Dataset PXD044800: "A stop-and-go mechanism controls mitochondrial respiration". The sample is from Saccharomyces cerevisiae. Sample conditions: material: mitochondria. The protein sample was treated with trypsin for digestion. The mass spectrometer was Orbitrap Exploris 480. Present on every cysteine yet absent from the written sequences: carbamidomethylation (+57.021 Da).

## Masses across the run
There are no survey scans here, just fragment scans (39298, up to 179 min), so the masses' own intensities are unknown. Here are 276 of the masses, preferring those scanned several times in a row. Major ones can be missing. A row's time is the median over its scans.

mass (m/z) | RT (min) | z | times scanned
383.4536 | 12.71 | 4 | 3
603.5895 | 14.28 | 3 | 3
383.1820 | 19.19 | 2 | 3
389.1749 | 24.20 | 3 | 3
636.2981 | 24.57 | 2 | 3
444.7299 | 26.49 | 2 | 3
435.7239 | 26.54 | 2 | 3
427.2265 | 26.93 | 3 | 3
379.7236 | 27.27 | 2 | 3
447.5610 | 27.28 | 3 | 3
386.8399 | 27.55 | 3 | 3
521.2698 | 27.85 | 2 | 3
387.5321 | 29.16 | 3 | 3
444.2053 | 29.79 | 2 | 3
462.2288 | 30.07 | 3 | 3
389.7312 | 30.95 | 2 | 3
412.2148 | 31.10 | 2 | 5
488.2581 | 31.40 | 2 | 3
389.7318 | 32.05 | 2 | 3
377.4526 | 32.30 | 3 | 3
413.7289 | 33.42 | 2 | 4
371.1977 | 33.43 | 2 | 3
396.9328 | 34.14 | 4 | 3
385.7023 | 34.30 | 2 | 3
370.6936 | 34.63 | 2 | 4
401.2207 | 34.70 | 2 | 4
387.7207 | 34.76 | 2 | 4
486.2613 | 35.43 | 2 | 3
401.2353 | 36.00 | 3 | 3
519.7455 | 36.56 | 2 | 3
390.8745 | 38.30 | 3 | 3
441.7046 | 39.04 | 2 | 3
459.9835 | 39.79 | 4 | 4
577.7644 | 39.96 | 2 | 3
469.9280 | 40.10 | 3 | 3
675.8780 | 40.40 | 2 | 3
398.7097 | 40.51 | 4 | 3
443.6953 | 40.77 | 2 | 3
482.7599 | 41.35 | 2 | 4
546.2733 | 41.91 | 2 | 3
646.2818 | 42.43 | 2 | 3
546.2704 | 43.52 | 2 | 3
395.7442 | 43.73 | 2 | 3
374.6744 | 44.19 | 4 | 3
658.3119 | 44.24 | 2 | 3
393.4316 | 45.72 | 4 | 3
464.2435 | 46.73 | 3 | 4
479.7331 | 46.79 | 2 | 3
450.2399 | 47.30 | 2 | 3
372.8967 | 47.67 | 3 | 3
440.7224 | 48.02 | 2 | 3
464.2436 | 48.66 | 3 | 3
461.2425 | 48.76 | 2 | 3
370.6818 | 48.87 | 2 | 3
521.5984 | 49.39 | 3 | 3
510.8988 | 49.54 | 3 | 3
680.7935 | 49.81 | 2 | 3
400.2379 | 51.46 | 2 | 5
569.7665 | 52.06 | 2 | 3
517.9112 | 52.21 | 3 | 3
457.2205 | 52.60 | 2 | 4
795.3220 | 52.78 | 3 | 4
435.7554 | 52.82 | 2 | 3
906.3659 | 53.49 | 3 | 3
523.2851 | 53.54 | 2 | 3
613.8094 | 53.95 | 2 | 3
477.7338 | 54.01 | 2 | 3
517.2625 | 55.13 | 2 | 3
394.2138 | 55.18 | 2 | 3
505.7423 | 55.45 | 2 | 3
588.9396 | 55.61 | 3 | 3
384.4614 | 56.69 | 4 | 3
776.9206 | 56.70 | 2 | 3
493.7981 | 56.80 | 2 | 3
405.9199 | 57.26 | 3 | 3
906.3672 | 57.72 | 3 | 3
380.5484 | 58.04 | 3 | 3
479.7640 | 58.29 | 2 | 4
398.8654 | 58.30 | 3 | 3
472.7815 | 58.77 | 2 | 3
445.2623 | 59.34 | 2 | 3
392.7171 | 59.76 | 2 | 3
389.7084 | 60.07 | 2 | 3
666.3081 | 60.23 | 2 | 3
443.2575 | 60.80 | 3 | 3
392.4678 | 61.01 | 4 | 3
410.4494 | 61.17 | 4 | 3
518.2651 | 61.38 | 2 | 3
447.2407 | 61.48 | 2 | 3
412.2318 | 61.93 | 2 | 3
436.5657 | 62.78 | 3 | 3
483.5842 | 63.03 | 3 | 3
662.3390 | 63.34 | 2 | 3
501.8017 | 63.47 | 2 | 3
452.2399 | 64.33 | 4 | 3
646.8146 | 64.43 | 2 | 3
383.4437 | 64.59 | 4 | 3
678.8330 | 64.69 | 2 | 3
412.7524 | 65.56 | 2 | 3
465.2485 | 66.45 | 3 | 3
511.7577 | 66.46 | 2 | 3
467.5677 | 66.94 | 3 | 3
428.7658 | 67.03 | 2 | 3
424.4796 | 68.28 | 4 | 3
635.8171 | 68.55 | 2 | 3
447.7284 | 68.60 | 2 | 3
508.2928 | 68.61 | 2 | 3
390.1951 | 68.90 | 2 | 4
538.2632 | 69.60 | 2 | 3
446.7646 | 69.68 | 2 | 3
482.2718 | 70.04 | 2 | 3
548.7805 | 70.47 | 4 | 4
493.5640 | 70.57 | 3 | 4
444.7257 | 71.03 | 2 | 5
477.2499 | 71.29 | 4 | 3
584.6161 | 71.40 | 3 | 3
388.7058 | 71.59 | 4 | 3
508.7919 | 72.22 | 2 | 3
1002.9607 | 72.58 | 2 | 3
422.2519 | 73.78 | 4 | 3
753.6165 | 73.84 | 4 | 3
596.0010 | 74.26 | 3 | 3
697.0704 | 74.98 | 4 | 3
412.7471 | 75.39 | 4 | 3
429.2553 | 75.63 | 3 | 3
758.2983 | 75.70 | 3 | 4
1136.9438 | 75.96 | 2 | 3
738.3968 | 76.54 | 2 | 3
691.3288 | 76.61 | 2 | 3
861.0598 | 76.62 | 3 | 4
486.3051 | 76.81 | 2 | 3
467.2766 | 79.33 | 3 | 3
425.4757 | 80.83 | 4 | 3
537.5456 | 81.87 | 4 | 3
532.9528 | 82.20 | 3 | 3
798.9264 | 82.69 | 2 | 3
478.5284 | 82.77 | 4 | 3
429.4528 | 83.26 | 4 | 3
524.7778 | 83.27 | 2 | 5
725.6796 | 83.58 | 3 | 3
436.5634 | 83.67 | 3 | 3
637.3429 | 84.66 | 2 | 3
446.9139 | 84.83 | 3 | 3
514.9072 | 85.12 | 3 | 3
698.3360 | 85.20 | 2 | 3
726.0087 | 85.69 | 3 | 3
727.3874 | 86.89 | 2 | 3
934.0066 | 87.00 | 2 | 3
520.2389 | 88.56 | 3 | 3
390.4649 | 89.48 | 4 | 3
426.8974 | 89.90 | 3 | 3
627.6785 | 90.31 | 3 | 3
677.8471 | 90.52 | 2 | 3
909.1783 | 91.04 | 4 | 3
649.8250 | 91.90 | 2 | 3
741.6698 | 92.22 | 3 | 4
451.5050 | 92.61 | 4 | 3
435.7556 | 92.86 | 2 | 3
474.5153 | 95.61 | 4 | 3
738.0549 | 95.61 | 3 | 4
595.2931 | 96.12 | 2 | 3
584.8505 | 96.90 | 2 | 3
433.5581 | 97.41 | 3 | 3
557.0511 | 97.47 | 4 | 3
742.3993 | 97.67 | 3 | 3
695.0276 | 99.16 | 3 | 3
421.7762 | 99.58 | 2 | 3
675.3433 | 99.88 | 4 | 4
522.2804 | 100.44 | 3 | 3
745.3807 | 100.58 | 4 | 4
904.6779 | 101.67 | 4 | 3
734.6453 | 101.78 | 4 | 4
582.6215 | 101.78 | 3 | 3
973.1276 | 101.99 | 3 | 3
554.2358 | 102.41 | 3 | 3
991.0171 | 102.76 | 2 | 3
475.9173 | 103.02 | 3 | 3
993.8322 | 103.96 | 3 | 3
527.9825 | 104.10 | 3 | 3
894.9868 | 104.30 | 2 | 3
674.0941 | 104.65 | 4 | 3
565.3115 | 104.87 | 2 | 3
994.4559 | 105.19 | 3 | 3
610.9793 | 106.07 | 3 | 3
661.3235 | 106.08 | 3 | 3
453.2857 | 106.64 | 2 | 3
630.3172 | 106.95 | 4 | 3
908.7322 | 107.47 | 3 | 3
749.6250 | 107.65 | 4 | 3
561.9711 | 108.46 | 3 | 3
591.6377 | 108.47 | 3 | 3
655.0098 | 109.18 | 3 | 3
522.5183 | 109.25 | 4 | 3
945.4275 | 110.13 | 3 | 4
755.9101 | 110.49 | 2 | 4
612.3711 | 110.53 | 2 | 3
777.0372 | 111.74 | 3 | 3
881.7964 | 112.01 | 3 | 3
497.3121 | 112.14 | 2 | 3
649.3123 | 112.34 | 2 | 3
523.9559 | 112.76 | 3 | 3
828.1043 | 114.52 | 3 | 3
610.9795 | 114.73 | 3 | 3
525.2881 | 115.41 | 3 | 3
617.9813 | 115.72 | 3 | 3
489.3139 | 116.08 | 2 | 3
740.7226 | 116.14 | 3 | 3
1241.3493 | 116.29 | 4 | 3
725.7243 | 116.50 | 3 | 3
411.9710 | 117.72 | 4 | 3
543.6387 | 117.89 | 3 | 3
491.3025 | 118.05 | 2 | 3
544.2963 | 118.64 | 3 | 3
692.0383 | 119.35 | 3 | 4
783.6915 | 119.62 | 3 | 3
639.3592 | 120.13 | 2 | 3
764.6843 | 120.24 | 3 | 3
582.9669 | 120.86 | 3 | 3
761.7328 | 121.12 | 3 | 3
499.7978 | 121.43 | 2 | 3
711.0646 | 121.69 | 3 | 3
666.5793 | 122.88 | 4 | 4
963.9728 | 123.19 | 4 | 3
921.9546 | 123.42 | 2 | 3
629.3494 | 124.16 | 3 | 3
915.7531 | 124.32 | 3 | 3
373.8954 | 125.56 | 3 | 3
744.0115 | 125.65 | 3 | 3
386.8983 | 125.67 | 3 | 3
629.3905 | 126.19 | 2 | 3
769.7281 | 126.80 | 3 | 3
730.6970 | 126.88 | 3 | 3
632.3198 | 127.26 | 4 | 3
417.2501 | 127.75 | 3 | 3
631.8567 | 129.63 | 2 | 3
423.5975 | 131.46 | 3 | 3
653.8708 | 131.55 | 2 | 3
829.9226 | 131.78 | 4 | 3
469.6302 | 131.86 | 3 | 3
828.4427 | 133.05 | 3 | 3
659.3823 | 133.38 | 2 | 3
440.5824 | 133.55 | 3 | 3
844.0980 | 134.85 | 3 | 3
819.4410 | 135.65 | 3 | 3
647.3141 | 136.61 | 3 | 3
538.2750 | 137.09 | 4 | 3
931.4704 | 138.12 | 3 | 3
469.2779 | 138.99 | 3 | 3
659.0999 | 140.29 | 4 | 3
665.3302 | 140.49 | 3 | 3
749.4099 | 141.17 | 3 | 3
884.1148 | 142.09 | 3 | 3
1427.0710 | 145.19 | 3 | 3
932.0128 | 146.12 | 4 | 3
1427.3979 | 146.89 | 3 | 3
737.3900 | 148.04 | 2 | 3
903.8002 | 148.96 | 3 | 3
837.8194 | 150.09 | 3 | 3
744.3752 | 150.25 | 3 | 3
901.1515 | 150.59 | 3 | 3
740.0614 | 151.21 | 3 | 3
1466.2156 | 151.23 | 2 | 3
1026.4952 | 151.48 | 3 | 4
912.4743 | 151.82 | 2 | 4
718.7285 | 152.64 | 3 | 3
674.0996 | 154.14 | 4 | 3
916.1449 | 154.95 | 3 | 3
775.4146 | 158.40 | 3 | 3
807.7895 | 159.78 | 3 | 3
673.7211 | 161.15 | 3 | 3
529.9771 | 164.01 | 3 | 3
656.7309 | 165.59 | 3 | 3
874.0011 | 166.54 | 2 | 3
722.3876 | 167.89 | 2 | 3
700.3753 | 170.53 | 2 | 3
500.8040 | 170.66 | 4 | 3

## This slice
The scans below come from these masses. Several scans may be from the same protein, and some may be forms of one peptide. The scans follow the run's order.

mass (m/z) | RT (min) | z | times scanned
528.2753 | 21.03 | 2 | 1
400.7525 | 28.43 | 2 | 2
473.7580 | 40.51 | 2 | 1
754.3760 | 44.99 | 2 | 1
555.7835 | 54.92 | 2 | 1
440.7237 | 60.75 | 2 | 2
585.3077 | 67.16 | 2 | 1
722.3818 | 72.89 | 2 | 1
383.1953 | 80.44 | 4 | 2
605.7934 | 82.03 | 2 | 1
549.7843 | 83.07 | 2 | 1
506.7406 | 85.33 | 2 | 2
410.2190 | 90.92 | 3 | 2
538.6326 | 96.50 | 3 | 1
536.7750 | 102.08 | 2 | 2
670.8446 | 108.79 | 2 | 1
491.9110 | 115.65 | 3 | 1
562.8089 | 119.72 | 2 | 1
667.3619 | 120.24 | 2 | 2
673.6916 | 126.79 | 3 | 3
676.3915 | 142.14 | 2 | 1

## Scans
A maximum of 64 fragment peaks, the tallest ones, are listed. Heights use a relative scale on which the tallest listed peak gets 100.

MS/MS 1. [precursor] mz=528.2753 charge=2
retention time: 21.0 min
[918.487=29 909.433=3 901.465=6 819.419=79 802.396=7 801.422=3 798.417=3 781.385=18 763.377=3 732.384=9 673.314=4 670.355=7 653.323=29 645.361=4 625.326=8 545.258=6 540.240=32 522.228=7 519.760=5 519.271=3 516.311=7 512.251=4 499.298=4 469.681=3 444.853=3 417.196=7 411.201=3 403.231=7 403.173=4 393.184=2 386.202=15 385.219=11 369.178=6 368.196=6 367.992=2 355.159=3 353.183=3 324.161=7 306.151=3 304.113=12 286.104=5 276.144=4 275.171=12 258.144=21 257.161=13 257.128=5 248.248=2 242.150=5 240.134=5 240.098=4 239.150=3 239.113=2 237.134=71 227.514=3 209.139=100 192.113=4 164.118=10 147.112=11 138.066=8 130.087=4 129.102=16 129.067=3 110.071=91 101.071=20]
Fragment assignments: [(147.112, "y1"), (275.171, "y2"), (403.231, "y3"), (516.311, "y4"), (645.361, "y5"), (732.384, "y6"), (819.419, "y7"), (918.487, "y8"), (237.134, "b2"), (324.161, "b3"), (411.201, "b4"), (540.240, "b5"), (653.323, "b6"), (781.385, "b7"), (909.433, "b8"), (129.102, "y1-H2O"), (130.087, "y1-NH3"), (257.161, "y2-H2O"), (258.144, "y2-NH3"), (385.219, "y3-H2O"), (386.202, "y3-NH3"), (801.422, "y7-H2O"), (802.396, "y7-NH3"), (901.465, "y8-NH3"), (306.151, "b3-H2O"), (393.184, "b4-H2O"), (522.228, "b5-H2O"), (763.377, "b7-H2O"), (209.139, "a2"), (625.326, "a6"), (519.271, "precursor-H2O++"), (519.760, "precursor-NH3++"), (242.150, "int(IQ)"), (286.104, "int(SSE-H2O)"), (304.113, "int(SSE)"), (417.196, "int(SSEI)"), (101.071, "imm(Q)"), (110.071, "imm(H)")]
Candidate: HVSSEIQQK
ID confidence: secure, 99%

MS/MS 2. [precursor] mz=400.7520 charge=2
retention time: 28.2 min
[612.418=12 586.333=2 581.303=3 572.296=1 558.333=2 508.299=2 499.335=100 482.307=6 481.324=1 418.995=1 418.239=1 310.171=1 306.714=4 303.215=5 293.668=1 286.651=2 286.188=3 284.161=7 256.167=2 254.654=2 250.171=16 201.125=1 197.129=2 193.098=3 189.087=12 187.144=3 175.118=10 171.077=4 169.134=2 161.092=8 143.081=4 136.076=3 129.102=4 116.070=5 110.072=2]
Fragment assignments: [(175.118, "y1"), (303.215, "y2"), (499.335, "y4"), (250.171, "y4++"), (612.418, "y5"), (306.714, "y5++"), (189.087, "b2"), (286.188, "y2-NH3"), (481.324, "y4-H2O"), (482.307, "y4-NH3"), (171.077, "b2-H2O"), (284.161, "b3-H2O"), (161.092, "a2"), (169.134, "int(PV-CO)"), (197.129, "int(PV)")]
Candidate: STIPVKR
ID confidence: probable, 90%

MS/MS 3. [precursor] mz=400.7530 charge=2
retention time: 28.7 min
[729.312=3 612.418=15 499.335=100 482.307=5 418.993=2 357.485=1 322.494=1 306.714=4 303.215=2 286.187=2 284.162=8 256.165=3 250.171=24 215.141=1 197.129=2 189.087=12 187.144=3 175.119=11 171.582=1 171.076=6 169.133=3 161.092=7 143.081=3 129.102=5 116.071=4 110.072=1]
Same precursor as scan 2. Recurring here: that scan's b2, y1, y2, y4, y4++, y5 and y5++.
Fragment assignments: [(175.119, "y1"), (303.215, "y2"), (499.335, "y4"), (250.171, "y4++"), (612.418, "y5"), (306.714, "y5++"), (189.087, "b2"), (286.187, "y2-NH3"), (482.307, "y4-NH3"), (171.076, "b2-H2O"), (284.162, "b3-H2O"), (161.092, "a2"), (169.133, "int(PV-CO)"), (197.129, "int(PV)")]
Candidate: STIPVKR
ID confidence: probable, 95%

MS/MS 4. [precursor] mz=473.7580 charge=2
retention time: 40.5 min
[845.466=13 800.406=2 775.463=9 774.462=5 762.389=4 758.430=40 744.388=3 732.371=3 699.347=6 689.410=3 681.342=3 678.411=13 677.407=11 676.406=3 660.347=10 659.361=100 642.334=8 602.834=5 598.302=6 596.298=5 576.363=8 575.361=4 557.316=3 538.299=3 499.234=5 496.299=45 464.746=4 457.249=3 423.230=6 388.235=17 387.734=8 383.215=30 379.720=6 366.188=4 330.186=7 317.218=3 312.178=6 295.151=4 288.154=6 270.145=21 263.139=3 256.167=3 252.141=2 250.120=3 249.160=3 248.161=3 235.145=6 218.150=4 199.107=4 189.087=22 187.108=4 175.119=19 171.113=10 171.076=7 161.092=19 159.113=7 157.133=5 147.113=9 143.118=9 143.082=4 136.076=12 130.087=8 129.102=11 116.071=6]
Fragment assignments: [(175.119, "y1"), (312.178, "y2"), (383.215, "y3"), (496.299, "y4"), (659.361, "y5"), (330.186, "y5++"), (758.430, "y6"), (379.720, "y6++"), (845.466, "y7"), (189.087, "b2"), (288.154, "b3"), (295.151, "y2-NH3"), (366.188, "y3-NH3"), (642.334, "y5-NH3"), (171.076, "b2-H2O"), (270.145, "b3-H2O"), (161.092, "a2"), (159.113, "int(SV-CO)"), (187.108, "int(SV)"), (235.145, "int(VY-CO)"), (263.139, "int(VY)"), (136.076, "imm(Y)")]
Candidate: TSVYIAHR
ID confidence: secure, 99%

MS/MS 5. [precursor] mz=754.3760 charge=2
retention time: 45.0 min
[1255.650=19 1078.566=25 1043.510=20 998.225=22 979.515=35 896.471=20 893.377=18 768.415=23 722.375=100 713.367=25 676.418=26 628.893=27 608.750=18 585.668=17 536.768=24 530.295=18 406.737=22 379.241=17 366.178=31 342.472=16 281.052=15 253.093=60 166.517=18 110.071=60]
Fragment assignments: [(530.295, "y4"), (768.415, "y6"), (896.471, "y7"), (1043.510, "y8"), (1255.650, "y10"), (253.093, "b2"), (366.178, "b3"), (722.375, "precursor-CH4SO++"), (110.071, "imm(H)")]
Candidate: HDLVM[Oxidation]QHTLQNR
ID confidence: secure, 99%

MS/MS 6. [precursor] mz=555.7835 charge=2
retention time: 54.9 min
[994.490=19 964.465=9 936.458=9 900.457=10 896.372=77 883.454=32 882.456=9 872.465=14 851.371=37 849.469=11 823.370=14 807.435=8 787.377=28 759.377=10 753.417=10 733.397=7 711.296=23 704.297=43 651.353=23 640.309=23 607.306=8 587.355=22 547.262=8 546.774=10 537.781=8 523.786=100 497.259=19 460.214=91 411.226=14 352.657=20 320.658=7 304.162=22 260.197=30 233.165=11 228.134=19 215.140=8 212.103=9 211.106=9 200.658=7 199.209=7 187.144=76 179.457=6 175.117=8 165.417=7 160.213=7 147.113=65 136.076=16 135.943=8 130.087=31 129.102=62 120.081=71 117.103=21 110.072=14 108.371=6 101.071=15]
Fragment assignments: [(147.113, "y1"), (260.197, "y2"), (651.353, "y5"), (460.214, "b4"), (704.297, "b6"), (352.657, "b6++"), (851.371, "b7"), (964.465, "b8"), (129.102, "y1-H2O"), (130.087, "y1-NH3"), (587.355, "y5-CH4SO"), (640.309, "b6-CH4SO"), (787.377, "b7-CH4SO"), (900.457, "b8-CH4SO"), (936.458, "a8"), (523.786, "precursor-CH4SO++"), (546.774, "precursor-H2O++"), (120.081, "imm(F)")]
Candidate: SRTDPM[Oxidation]FLK
ID confidence: probable, 95%

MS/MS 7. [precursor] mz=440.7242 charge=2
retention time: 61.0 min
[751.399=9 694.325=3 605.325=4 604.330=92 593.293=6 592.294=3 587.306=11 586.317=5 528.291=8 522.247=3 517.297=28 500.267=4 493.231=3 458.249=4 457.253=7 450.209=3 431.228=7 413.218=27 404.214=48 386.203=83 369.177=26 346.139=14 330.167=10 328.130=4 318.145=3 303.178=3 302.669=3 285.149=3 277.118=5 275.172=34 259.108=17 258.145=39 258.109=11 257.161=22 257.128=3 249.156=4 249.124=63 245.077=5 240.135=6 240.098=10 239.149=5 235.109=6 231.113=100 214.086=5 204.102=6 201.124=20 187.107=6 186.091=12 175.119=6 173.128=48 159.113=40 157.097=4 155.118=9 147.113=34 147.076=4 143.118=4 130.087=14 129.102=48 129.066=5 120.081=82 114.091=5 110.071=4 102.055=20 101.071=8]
Fragment assignments: [(147.113, "y1"), (275.172, "y2"), (404.214, "y3"), (517.297, "y4"), (604.330, "y5"), (302.669, "y5++"), (751.399, "y6"), (277.118, "b2"), (129.102, "y1-H2O"), (130.087, "y1-NH3"), (257.161, "y2-H2O"), (258.145, "y2-NH3"), (386.203, "y3-H2O"), (500.267, "y4-NH3"), (586.317, "y5-H2O"), (587.306, "y5-NH3"), (259.108, "b2-H2O"), (346.139, "b3-H2O"), (102.055, "a1"), (249.124, "a2"), (173.128, "int(SI-CO)"), (201.124, "int(SI)"), (235.109, "int(FS)"), (240.098, "int(EQ-H2O)"), (258.109, "int(EQ)"), (330.167, "int(SIE)"), (101.071, "imm(Q)"), (120.081, "imm(F)")]
Candidate: EFSIEQK
ID confidence: secure, 99%

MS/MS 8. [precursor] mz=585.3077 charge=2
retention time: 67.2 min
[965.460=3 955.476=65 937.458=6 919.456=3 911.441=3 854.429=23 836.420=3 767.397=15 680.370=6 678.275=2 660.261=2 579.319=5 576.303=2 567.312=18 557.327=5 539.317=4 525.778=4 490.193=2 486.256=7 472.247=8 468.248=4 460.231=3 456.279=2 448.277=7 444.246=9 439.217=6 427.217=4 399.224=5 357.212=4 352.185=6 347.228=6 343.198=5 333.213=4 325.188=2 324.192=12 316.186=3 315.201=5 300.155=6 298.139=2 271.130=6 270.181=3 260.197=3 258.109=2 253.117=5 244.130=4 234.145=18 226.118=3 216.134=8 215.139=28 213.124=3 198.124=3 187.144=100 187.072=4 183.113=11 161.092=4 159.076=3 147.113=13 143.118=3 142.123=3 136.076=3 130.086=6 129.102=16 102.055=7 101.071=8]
Fragment assignments: [(147.113, "y1"), (260.197, "y2"), (347.228, "y3"), (448.277, "y4"), (579.319, "y5"), (680.370, "y6"), (767.397, "y7"), (854.429, "y8"), (955.476, "y9"), (215.139, "b2"), (316.186, "b3"), (129.102, "y1-H2O"), (130.086, "y1-NH3"), (836.420, "y8-H2O"), (937.458, "y9-H2O"), (525.778, "y10-H2O++"), (187.144, "a2"), (576.303, "precursor-H2O++")]
Candidate: TLTSSTMTSIK
ID confidence: secure, 99%

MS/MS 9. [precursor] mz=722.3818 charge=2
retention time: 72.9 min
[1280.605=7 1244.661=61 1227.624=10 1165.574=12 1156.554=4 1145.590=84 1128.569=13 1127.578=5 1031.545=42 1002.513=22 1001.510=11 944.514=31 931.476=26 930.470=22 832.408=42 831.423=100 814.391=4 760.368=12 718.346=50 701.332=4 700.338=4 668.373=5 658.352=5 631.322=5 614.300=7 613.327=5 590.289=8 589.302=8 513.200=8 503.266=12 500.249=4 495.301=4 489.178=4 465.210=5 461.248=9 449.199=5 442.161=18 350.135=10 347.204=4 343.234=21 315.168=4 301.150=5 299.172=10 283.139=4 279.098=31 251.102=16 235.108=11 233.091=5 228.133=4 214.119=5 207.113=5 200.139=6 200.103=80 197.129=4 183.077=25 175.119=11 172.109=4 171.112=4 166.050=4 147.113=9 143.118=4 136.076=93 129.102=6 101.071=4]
Fragment assignments: [(175.119, "y1"), (347.204, "y3"), (461.248, "y4"), (590.289, "y5"), (718.346, "y6"), (831.423, "y7"), (944.514, "y8"), (1031.545, "y9"), (1145.590, "y10"), (1244.661, "y11"), (200.103, "b2"), (299.172, "b3"), (500.249, "b5"), (613.327, "b6"), (700.338, "y6-H2O"), (701.332, "y6-NH3"), (1127.578, "y10-H2O"), (1128.569, "y10-NH3"), (1227.624, "y11-NH3"), (183.077, "b2-NH3"), (172.109, "a2"), (200.139, "int(QV-CO)"), (214.119, "int(VN)"), (228.133, "int(QV)"), (283.139, "int(VNS-H2O)"), (301.150, "int(VNS)"), (315.168, "int(NSL)"), (101.071, "imm(Q)")]
Candidate: AQVNSLIQQ[Deamidated]NTAR
ID confidence: favoured, 80%
Alternatives: AQVNSLIQ[Deamidated]QNTAR [outside chance, 15%]

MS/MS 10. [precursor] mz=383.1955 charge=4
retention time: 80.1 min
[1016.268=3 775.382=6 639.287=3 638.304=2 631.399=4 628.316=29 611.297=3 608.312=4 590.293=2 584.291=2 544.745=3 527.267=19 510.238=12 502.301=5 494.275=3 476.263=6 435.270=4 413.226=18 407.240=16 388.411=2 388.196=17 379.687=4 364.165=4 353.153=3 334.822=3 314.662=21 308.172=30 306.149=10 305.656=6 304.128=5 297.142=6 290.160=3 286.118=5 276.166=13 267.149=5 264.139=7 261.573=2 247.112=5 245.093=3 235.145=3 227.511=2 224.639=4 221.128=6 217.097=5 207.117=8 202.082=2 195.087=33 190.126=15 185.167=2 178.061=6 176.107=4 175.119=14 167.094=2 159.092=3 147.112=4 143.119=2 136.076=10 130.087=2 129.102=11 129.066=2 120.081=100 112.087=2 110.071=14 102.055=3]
Fragment assignments: [(175.119, "y1"), (276.166, "y2"), (413.226, "y3"), (207.117, "y3++"), (527.267, "y4"), (264.139, "y4++"), (628.316, "y5"), (314.662, "y5++"), (775.382, "y6"), (388.196, "y6++"), (195.087, "b2"), (308.172, "b3"), (407.240, "b4"), (494.275, "b5"), (608.312, "b6"), (510.238, "y4-NH3"), (305.656, "y5-H2O++"), (306.149, "y5-NH3++"), (379.687, "y6-NH3++"), (290.160, "b3-H2O"), (476.263, "b5-H2O"), (167.094, "a2"), (202.082, "int(SN)"), (110.071, "imm(H)"), (112.087, "imm(R-NH3)"), (120.081, "imm(F)")]
Candidate: GHLVSNFFTNHTR
ID confidence: secure, 99%

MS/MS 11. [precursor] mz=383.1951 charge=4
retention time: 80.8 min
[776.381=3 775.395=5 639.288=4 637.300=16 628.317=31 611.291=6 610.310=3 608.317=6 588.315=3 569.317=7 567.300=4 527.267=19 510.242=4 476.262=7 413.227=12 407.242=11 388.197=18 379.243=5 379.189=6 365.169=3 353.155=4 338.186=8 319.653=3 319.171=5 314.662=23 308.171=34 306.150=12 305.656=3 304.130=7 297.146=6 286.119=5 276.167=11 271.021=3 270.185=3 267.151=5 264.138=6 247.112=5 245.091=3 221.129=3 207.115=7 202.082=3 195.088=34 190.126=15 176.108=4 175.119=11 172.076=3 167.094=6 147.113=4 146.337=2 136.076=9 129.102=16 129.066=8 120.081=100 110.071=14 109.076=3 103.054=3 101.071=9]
The same precursor as scan 10. Shared peaks include that scan's y2, y3, y3++, y4, y4++, y5, y5++ and y6++.
Fragment assignments: [(175.119, "y1"), (276.167, "y2"), (413.227, "y3"), (207.115, "y3++"), (527.267, "y4"), (264.138, "y4++"), (628.317, "y5"), (314.662, "y5++"), (388.197, "y6++"), (195.088, "b2"), (308.171, "b3"), (407.242, "b4"), (608.317, "b6"), (510.242, "y4-NH3"), (610.310, "y5-H2O"), (611.291, "y5-NH3"), (305.656, "y5-H2O++"), (306.150, "y5-NH3++"), (379.189, "y6-H2O++"), (476.262, "b5-H2O"), (167.094, "a2"), (379.243, "a4"), (202.082, "int(SN)"), (353.155, "int(TNH)"), (110.071, "imm(H)"), (120.081, "imm(F)")]
Candidate: GHLVSNFFTNHTR
ID confidence: secure, 99%

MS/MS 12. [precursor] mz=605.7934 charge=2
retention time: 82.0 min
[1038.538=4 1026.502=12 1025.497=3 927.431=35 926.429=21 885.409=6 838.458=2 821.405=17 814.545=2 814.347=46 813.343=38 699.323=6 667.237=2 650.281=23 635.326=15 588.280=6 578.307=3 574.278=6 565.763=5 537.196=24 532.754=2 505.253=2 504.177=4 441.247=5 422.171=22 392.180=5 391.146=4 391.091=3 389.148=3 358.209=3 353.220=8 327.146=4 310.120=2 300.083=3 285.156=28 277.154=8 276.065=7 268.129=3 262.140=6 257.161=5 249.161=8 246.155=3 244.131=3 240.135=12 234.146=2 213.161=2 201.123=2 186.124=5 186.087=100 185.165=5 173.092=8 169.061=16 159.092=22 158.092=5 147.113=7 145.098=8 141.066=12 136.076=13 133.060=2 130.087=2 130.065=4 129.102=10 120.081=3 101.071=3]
Fragment assignments: [(147.113, "y1"), (262.140, "y2"), (422.171, "y3"), (537.196, "y4"), (650.281, "y5"), (813.343, "y6"), (926.429, "y7"), (1025.497, "y8"), (186.087, "b2"), (285.156, "b3"), (129.102, "y1-H2O"), (130.087, "y1-NH3"), (244.131, "y2-H2O"), (169.061, "b2-NH3"), (268.129, "b3-NH3"), (158.092, "a2"), (257.161, "a3"), (185.165, "int(VL-CO)"), (213.161, "int(VL)"), (249.161, "int(LY-CO)"), (276.065, "int(DC)"), (277.154, "int(LY)"), (389.148, "int(LDC)"), (391.091, "int(DCD)"), (392.180, "int(YLD)"), (504.177, "int(LDCD)"), (136.076, "imm(Y)")]
Candidate: ANVLYLDCDK
ID confidence: secure, 99%

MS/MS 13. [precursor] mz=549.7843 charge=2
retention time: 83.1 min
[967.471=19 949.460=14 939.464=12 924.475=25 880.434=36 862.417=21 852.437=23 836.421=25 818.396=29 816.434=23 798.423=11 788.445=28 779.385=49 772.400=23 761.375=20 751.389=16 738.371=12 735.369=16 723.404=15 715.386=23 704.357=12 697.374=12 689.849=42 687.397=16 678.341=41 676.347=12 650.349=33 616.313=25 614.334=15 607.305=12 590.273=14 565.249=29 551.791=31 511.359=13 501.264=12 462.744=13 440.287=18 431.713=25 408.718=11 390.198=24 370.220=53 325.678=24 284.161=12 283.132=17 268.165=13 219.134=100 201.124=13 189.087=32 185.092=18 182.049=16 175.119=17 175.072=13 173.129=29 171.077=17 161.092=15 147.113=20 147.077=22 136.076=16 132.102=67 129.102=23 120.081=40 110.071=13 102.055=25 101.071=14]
Fragment assignments: [(132.102, "y1"), (219.134, "y2"), (565.249, "b4"), (283.132, "b4++"), (678.341, "b5"), (779.385, "b6"), (390.198, "b6++"), (880.434, "b7"), (967.471, "b8"), (201.124, "y2-H2O"), (715.386, "b6-CH4SO"), (761.375, "b6-H2O"), (816.434, "b7-CH4SO"), (862.417, "b7-H2O"), (431.713, "b7-H2O++"), (949.460, "b8-H2O"), (650.349, "a5"), (751.389, "a6"), (852.437, "a7"), (120.081, "imm(F)")]
Candidate: FRNM[Oxidation]LTTSL
ID confidence: secure, 99%

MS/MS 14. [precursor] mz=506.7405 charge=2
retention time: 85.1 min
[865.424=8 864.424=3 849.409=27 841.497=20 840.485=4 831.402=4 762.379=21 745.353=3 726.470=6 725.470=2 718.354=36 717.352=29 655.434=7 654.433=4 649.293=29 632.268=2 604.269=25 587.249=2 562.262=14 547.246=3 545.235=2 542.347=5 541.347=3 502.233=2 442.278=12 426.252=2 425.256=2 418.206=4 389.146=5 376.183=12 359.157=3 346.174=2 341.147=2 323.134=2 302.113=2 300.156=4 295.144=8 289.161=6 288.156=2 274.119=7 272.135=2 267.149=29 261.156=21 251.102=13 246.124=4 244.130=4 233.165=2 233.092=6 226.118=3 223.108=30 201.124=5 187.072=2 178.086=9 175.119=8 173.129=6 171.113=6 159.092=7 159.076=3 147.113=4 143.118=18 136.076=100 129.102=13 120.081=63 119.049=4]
Fragment assignments: [(147.113, "y1"), (261.156, "y2"), (376.183, "y3"), (562.262, "y4"), (649.293, "y5"), (762.379, "y6"), (849.409, "y7"), (251.102, "b2"), (129.102, "y1-H2O"), (244.130, "y2-NH3"), (359.157, "y3-NH3"), (545.235, "y4-NH3"), (632.268, "y5-NH3"), (745.353, "y6-NH3"), (831.402, "y7-H2O"), (233.092, "b2-H2O"), (346.174, "b3-H2O"), (223.108, "a2"), (173.129, "int(SL-CO)"), (201.124, "int(SL)"), (246.124, "int(SW-CO)"), (274.119, "int(SW)"), (288.156, "int(SLS)"), (302.113, "int(WD)"), (389.146, "int(SWD)"), (502.233, "int(LSWD)"), (136.076, "imm(Y)"), (159.092, "imm(W)")]
Candidate: YSLSWDNK
ID confidence: secure, 99%

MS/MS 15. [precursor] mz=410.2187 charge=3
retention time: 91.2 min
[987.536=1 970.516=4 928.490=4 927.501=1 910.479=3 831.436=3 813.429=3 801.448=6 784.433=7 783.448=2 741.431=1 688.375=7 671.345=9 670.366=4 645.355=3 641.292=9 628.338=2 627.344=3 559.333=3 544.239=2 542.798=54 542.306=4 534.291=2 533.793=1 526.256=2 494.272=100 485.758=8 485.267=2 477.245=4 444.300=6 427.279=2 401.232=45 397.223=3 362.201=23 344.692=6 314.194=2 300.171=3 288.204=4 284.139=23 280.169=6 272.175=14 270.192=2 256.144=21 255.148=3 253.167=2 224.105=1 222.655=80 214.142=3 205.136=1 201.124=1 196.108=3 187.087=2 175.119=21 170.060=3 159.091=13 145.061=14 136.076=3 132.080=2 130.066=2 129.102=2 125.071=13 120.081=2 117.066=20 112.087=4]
Fragment assignments: [(175.119, "y1"), (444.300, "y3"), (222.655, "y3++"), (559.333, "y4"), (280.169, "y4++"), (688.375, "y5"), (344.692, "y5++"), (401.232, "y6++"), (987.536, "y7"), (494.272, "y7++"), (542.798, "y8++"), (362.201, "y8+++"), (145.061, "b2"), (314.194, "y2-NH3"), (427.279, "y3-NH3"), (214.142, "y3-NH3++"), (542.306, "y4-NH3"), (670.366, "y5-H2O"), (671.345, "y5-NH3"), (783.448, "y6-H2O"), (784.433, "y6-NH3"), (970.516, "y7-NH3"), (485.267, "y7-H2O++"), (485.758, "y7-NH3++"), (533.793, "y8-H2O++"), (224.105, "b3-H2O"), (117.066, "a2"), (256.144, "int(PW-CO)"), (270.192, "int(LR)"), (272.175, "int(WI-CO)"), (284.139, "int(PW)"), (300.171, "int(WI)"), (397.223, "int(PWI)"), (544.239, "int(WIED)"), (641.292, "int(PWIED)"), (112.087, "imm(R-NH3)"), (159.091, "imm(W)"), (534.291, "y8-H2O++ 13C")]
Candidate: GSPWIEDLRR
ID confidence: secure, 99%

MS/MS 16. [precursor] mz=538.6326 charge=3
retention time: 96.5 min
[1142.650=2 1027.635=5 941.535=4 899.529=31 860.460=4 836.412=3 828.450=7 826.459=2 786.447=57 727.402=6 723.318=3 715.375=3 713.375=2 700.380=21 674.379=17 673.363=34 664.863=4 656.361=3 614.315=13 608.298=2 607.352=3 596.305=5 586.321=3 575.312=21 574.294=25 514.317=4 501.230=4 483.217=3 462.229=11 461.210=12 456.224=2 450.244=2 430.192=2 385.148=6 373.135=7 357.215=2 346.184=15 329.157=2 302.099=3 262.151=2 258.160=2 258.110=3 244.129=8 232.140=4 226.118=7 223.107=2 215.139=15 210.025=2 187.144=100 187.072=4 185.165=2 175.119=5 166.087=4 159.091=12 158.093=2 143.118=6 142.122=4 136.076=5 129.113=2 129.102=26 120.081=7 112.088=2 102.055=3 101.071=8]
Fragment assignments: [(175.119, "y1"), (232.140, "y2"), (346.184, "y3"), (461.210, "y4"), (574.294, "y5"), (673.363, "y6"), (786.447, "y7"), (899.529, "y8"), (1027.635, "y9"), (514.317, "y9++"), (1142.650, "y10"), (607.352, "y11++"), (664.863, "y12++"), (700.380, "y13++"), (215.139, "b2"), (828.450, "b8"), (941.535, "b9"), (158.093, "y1-NH3"), (329.157, "y3-NH3"), (187.144, "a2"), (187.072, "int(AD)"), (244.129, "int(DK)"), (258.110, "int(ADA)"), (302.099, "int(DAD)"), (357.215, "int(DKI)"), (373.135, "int(ADAD)"), (430.192, "int(DADK)"), (112.088, "imm(R-NH3)"), (129.113, "imm(R)")]
Candidate: TIADADKIIVLDNGR
ID confidence: secure, 99%

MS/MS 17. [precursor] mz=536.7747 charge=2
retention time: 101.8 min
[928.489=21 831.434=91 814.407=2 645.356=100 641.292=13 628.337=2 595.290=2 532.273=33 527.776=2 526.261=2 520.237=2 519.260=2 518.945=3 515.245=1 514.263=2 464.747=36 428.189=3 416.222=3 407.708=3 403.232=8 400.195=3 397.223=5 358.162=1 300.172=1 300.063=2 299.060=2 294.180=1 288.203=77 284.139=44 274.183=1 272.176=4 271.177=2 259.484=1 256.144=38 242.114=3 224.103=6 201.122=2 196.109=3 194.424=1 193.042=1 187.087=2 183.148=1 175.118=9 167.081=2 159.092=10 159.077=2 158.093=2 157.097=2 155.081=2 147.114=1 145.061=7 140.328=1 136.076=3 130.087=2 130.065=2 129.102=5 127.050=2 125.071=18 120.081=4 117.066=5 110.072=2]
Compared with scan 15, this peptide measures about 156.10 Da lighter. The peaks in common include that scan's b2 and y1. Shifted by that mass, divided by the ion's charge: scan 15's y3 to 288.203 (y2 here), y4 to 403.232 (y3 here), y5 to 532.273 (y4 here), y7 to 831.434 (y6 here), y7++ to 416.222 (y6++ here).
Fragment assignments: [(175.118, "y1"), (288.203, "y2"), (403.232, "y3"), (532.273, "y4"), (645.356, "y5"), (831.434, "y6"), (416.222, "y6++"), (928.489, "y7"), (464.747, "y7++"), (145.061, "b2"), (242.114, "b3"), (428.189, "b4"), (158.093, "y1-NH3"), (271.177, "y2-NH3"), (514.263, "y4-H2O"), (515.245, "y4-NH3"), (628.337, "y5-NH3"), (814.407, "y6-NH3"), (407.708, "y6-NH3++"), (127.050, "b2-H2O"), (224.103, "b3-H2O"), (117.066, "a2"), (400.195, "a4"), (527.776, "precursor-H2O++"), (256.144, "int(PW-CO)"), (272.176, "int(WI-CO)"), (284.139, "int(PW)"), (300.172, "int(WI)"), (358.162, "int(IED)"), (397.223, "int(PWI)"), (641.292, "int(PWIED)"), (159.092, "imm(W)")]
Candidate: GSPWIEDLR
ID confidence: secure, 99%

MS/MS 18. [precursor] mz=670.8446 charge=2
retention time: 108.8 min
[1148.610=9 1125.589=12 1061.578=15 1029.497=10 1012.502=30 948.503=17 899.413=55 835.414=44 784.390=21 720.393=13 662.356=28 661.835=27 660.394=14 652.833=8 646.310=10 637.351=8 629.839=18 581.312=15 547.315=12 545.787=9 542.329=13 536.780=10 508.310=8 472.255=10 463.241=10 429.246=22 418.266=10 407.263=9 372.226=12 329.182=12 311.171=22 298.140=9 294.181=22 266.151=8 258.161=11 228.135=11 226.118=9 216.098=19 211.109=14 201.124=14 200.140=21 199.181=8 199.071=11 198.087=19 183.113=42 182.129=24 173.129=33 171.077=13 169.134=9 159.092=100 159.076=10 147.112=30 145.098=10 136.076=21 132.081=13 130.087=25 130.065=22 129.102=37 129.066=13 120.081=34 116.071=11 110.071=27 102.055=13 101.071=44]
Fragment assignments: [(147.112, "y1"), (294.181, "y2"), (407.263, "y3"), (508.310, "y4"), (637.351, "y5"), (784.390, "y6"), (899.413, "y7"), (1012.502, "y8"), (1125.589, "y9"), (216.098, "b2"), (329.182, "b3"), (129.102, "y1-H2O"), (130.087, "y1-NH3"), (720.393, "y6-CH4SO"), (835.414, "y7-CH4SO"), (948.503, "y8-CH4SO"), (198.087, "b2-H2O"), (199.071, "b2-NH3"), (311.171, "b3-H2O"), (1029.497, "b9-H2O"), (101.071, "a1"), (661.835, "precursor-H2O++"), (102.055, "imm(E)"), (120.081, "imm(F)")]
Candidate: QSLIDM[Oxidation]ETLFK
ID confidence: secure, 99%

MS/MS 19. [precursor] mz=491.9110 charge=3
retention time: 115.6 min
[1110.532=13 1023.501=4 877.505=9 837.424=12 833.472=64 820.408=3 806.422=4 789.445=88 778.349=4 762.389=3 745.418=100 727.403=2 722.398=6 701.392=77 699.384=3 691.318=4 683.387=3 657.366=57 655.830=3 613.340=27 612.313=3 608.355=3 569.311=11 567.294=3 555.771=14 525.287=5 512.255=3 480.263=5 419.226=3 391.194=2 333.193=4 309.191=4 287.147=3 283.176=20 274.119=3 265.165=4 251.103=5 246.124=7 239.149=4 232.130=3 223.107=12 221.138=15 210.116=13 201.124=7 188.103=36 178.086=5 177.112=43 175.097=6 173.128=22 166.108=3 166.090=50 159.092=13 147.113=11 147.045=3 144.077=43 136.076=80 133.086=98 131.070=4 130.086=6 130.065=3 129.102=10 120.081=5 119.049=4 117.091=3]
Relative to scan 14, this peptide measures about 461.24 Da heavier. Recurring here: that scan's b2 and y1. Moved by the same mass: scan 14's y2 to 722.398 (y5 here), y3 to 837.424 (y6 here), y4 to 1023.501 (y7 here), y5 to 1110.532 (y8 here).
Fragment assignments: [(147.113, "y1"), (333.193, "y2"), (480.263, "y3"), (608.355, "y4"), (722.398, "y5"), (837.424, "y6"), (1023.501, "y7"), (512.255, "y7++"), (1110.532, "y8"), (555.771, "y8++"), (612.313, "y9++"), (655.830, "y10++"), (251.103, "b2"), (129.102, "y1-H2O"), (130.086, "y1-NH3"), (223.107, "a2"), (120.081, "imm(F)"), (136.076, "imm(Y)"), (159.092, "imm(W)")]
Candidate: YSLSWDNKFWK
ID confidence: secure, 99%

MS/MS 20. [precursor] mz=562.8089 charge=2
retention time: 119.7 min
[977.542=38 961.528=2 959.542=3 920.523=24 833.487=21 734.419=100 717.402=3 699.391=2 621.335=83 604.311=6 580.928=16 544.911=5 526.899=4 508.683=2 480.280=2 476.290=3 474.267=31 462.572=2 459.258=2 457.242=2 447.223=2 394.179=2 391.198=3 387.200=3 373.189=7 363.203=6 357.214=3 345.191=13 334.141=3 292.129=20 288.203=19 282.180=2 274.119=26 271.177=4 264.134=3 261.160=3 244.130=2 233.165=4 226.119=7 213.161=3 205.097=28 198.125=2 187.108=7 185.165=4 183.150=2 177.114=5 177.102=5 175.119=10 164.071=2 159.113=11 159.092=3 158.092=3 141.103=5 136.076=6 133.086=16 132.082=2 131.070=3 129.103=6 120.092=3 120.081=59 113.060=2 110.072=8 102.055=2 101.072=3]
Fragment assignments: [(175.119, "y1"), (288.203, "y2"), (474.267, "y4"), (621.335, "y5"), (734.419, "y6"), (833.487, "y7"), (920.523, "y8"), (977.542, "y9"), (205.097, "b2"), (292.129, "b3"), (391.198, "b4"), (158.092, "y1-NH3"), (271.177, "y2-NH3"), (457.242, "y4-NH3"), (604.311, "y5-NH3"), (274.119, "b3-H2O"), (373.189, "b4-H2O"), (177.102, "a2"), (264.134, "a3"), (363.203, "a4"), (159.113, "int(SV-CO)"), (185.165, "int(VL-CO)"), (187.108, "int(SV)"), (213.161, "int(VL)"), (226.119, "int(GSV-H2O)"), (233.165, "int(LF-CO)"), (244.130, "int(GSV)"), (261.160, "int(LF)"), (334.141, "int(FGE)"), (357.214, "int(GSVL)"), (447.223, "int(LFGE)"), (102.055, "imm(E)"), (120.081, "imm(F)")]
Candidate: FGSVLFGELR
ID confidence: secure, 99%

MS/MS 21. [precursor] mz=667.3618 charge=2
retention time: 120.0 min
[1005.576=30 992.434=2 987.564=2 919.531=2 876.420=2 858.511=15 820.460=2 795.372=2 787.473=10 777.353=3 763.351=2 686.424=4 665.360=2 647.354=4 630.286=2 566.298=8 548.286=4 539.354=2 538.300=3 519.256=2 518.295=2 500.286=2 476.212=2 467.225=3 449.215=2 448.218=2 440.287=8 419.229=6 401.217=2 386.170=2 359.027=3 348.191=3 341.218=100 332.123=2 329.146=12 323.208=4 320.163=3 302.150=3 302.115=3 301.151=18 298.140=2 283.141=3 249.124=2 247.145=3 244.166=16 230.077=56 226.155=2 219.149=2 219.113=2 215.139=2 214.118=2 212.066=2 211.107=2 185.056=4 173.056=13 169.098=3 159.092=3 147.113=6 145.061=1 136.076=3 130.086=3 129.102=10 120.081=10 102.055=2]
Fragment assignments: [(147.113, "y1"), (244.166, "y2"), (341.218, "y3"), (440.287, "y4"), (539.354, "y5"), (686.424, "y6"), (787.473, "y7"), (858.511, "y8"), (1005.576, "y9"), (173.056, "b2"), (230.077, "b3"), (329.146, "b4"), (476.212, "b5"), (795.372, "b8"), (129.102, "y1-H2O"), (130.086, "y1-NH3"), (226.155, "y2-H2O"), (323.208, "y3-H2O"), (987.564, "y9-H2O"), (212.066, "b3-H2O"), (630.286, "b7-H2O"), (777.353, "b8-H2O"), (876.420, "b9-H2O"), (145.061, "a2"), (301.151, "a4"), (448.218, "a5"), (214.118, "int(GGV)"), (219.113, "int(FA)"), (219.149, "int(VF-CO)"), (247.145, "int(VF)"), (249.124, "int(TF)"), (302.150, "int(FAT-H2O)"), (320.163, "int(FAT)"), (348.191, "int(TFV)"), (419.229, "int(VFAT)"), (120.081, "imm(F)")]
Candidate: DGGVFATFVVPPK
ID confidence: secure, 99%

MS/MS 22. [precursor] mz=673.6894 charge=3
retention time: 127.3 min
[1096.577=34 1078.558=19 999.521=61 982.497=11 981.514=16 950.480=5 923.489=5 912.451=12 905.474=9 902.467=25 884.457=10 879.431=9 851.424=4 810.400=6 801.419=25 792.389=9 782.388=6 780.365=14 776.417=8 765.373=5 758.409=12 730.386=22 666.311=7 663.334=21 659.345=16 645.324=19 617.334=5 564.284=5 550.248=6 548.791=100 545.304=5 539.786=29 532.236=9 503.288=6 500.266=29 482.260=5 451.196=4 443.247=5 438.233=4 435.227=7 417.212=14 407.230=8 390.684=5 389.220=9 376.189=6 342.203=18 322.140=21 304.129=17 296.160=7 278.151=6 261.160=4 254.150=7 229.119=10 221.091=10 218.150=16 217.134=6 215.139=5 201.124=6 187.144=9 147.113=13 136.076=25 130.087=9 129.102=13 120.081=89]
Fragment assignments: [(147.113, "y1"), (218.150, "y2"), (545.304, "y5"), (659.345, "y6"), (730.386, "y7"), (801.419, "y8"), (902.467, "y9"), (999.521, "y10"), (500.266, "y10++"), (1096.577, "y11"), (548.791, "y11++"), (221.091, "b2"), (322.140, "b3"), (435.227, "b4"), (663.334, "b6"), (776.417, "b7"), (923.489, "b8"), (129.102, "y1-H2O"), (130.087, "y1-NH3"), (201.124, "y2-NH3"), (884.457, "y9-H2O"), (981.514, "y10-H2O"), (982.497, "y10-NH3"), (1078.558, "y11-H2O"), (539.786, "y11-H2O++"), (304.129, "b3-H2O"), (417.212, "b4-H2O"), (645.324, "b6-H2O"), (758.409, "b7-H2O"), (905.474, "b8-H2O"), (407.230, "a4"), (187.144, "int(TI-CO)"), (215.139, "int(TI)"), (229.119, "int(ID)"), (261.160, "int(IF)"), (278.151, "int(PPT-H2O)"), (296.160, "int(PPT)"), (342.203, "int(IID)"), (376.189, "int(DIF)"), (438.233, "int(PPTAA)"), (443.247, "int(TIID)"), (120.081, "imm(F)"), (136.076, "imm(Y)")]
Candidate: YGTIIDIFPPTAANNNVAK
ID confidence: secure, 99%

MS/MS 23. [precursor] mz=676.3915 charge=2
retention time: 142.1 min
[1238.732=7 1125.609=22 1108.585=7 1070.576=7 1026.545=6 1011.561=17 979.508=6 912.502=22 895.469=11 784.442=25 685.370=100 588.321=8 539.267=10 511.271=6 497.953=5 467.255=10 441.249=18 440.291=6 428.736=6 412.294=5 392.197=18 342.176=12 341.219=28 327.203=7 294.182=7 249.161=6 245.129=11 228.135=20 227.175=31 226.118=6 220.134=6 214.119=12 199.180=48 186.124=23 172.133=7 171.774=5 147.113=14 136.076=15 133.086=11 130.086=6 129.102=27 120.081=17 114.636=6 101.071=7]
Fragment assignments: [(147.113, "y1"), (294.182, "y2"), (441.249, "y3"), (588.321, "y4"), (685.370, "y5"), (784.442, "y6"), (912.502, "y7"), (1011.561, "y8"), (1125.609, "y9"), (227.175, "b2"), (341.219, "b3"), (440.291, "b4"), (129.102, "y1-H2O"), (130.086, "y1-NH3"), (895.469, "y7-NH3"), (1108.585, "y9-NH3"), (199.180, "a2"), (412.294, "a4"), (186.124, "int(NV-CO)"), (214.119, "int(NV)"), (228.135, "int(LN)"), (245.129, "int(PF)"), (327.203, "int(LNV)"), (342.176, "int(NVQ)"), (392.197, "int(PFF)"), (539.267, "int(PFFF)"), (101.071, "imm(Q)"), (120.081, "imm(F)")]
Candidate: ILNVQVPFFFK
ID confidence: secure, 99%

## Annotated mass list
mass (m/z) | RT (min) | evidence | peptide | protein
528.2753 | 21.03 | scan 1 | HVSSEIQQK | YME2
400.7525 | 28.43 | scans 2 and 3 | STIPVKR | YME2
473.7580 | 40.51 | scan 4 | TSVYIAHR | ATM1
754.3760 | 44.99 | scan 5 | HDLVM[Oxidation]QHTLQNR | YME2
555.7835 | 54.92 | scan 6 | SRTDPM[Oxidation]FLK | YME2
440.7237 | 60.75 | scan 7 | EFSIEQK | YME2
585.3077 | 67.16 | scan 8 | TLTSSTMTSIK | YME2
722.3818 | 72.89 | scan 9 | AQVNSLIQQ[Deamidated]NTAR (site uncertain) | YME2
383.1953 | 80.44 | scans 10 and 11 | GHLVSNFFTNHTR | YME2
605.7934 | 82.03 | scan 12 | ANVLYLDCDK | YME2
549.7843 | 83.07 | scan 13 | FRNM[Oxidation]LTTSL | YME2
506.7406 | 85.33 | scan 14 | YSLSWDNK | YME2
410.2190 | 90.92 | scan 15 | GSPWIEDLRR | YME2
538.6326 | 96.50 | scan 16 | TIADADKIIVLDNGR | ATM1
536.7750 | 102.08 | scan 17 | GSPWIEDLR | YME2
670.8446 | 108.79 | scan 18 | QSLIDM[Oxidation]ETLFK | ATM1
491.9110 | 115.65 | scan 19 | YSLSWDNKFWK | YME2
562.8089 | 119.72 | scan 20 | FGSVLFGELR | ATM1
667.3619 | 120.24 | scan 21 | DGGVFATFVVPPK | YME2
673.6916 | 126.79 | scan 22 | YGTIIDIFPPTAANNNVAK | YME2
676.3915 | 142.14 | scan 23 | ILNVQVPFFFK | ATM1

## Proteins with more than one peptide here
- Scans 1, 2, 3, 5, 6, 7, 8, 9, 10, 11, 12, 13, 14, 15, 17, 19, 21 and 22: 16 peptides of Mitochondrial escape protein 2 (YME2, P32843). These scans cover residues 44-52, 130-149, 153-165, 185-194, 221-239, 275-287, 310-316, 321-331, 335-345, 394-415, 419-427 and 471-479 of its 850 residues.
- Scans 4, 16, 18, 20 and 23: 5 peptides of Iron-sulfur clusters transporter ATM1, mitochondrial (ATM1, P40416). These scans cover residues 123-133, 166-175, 401-411, 625-632 and 635-649 of its 690 residues.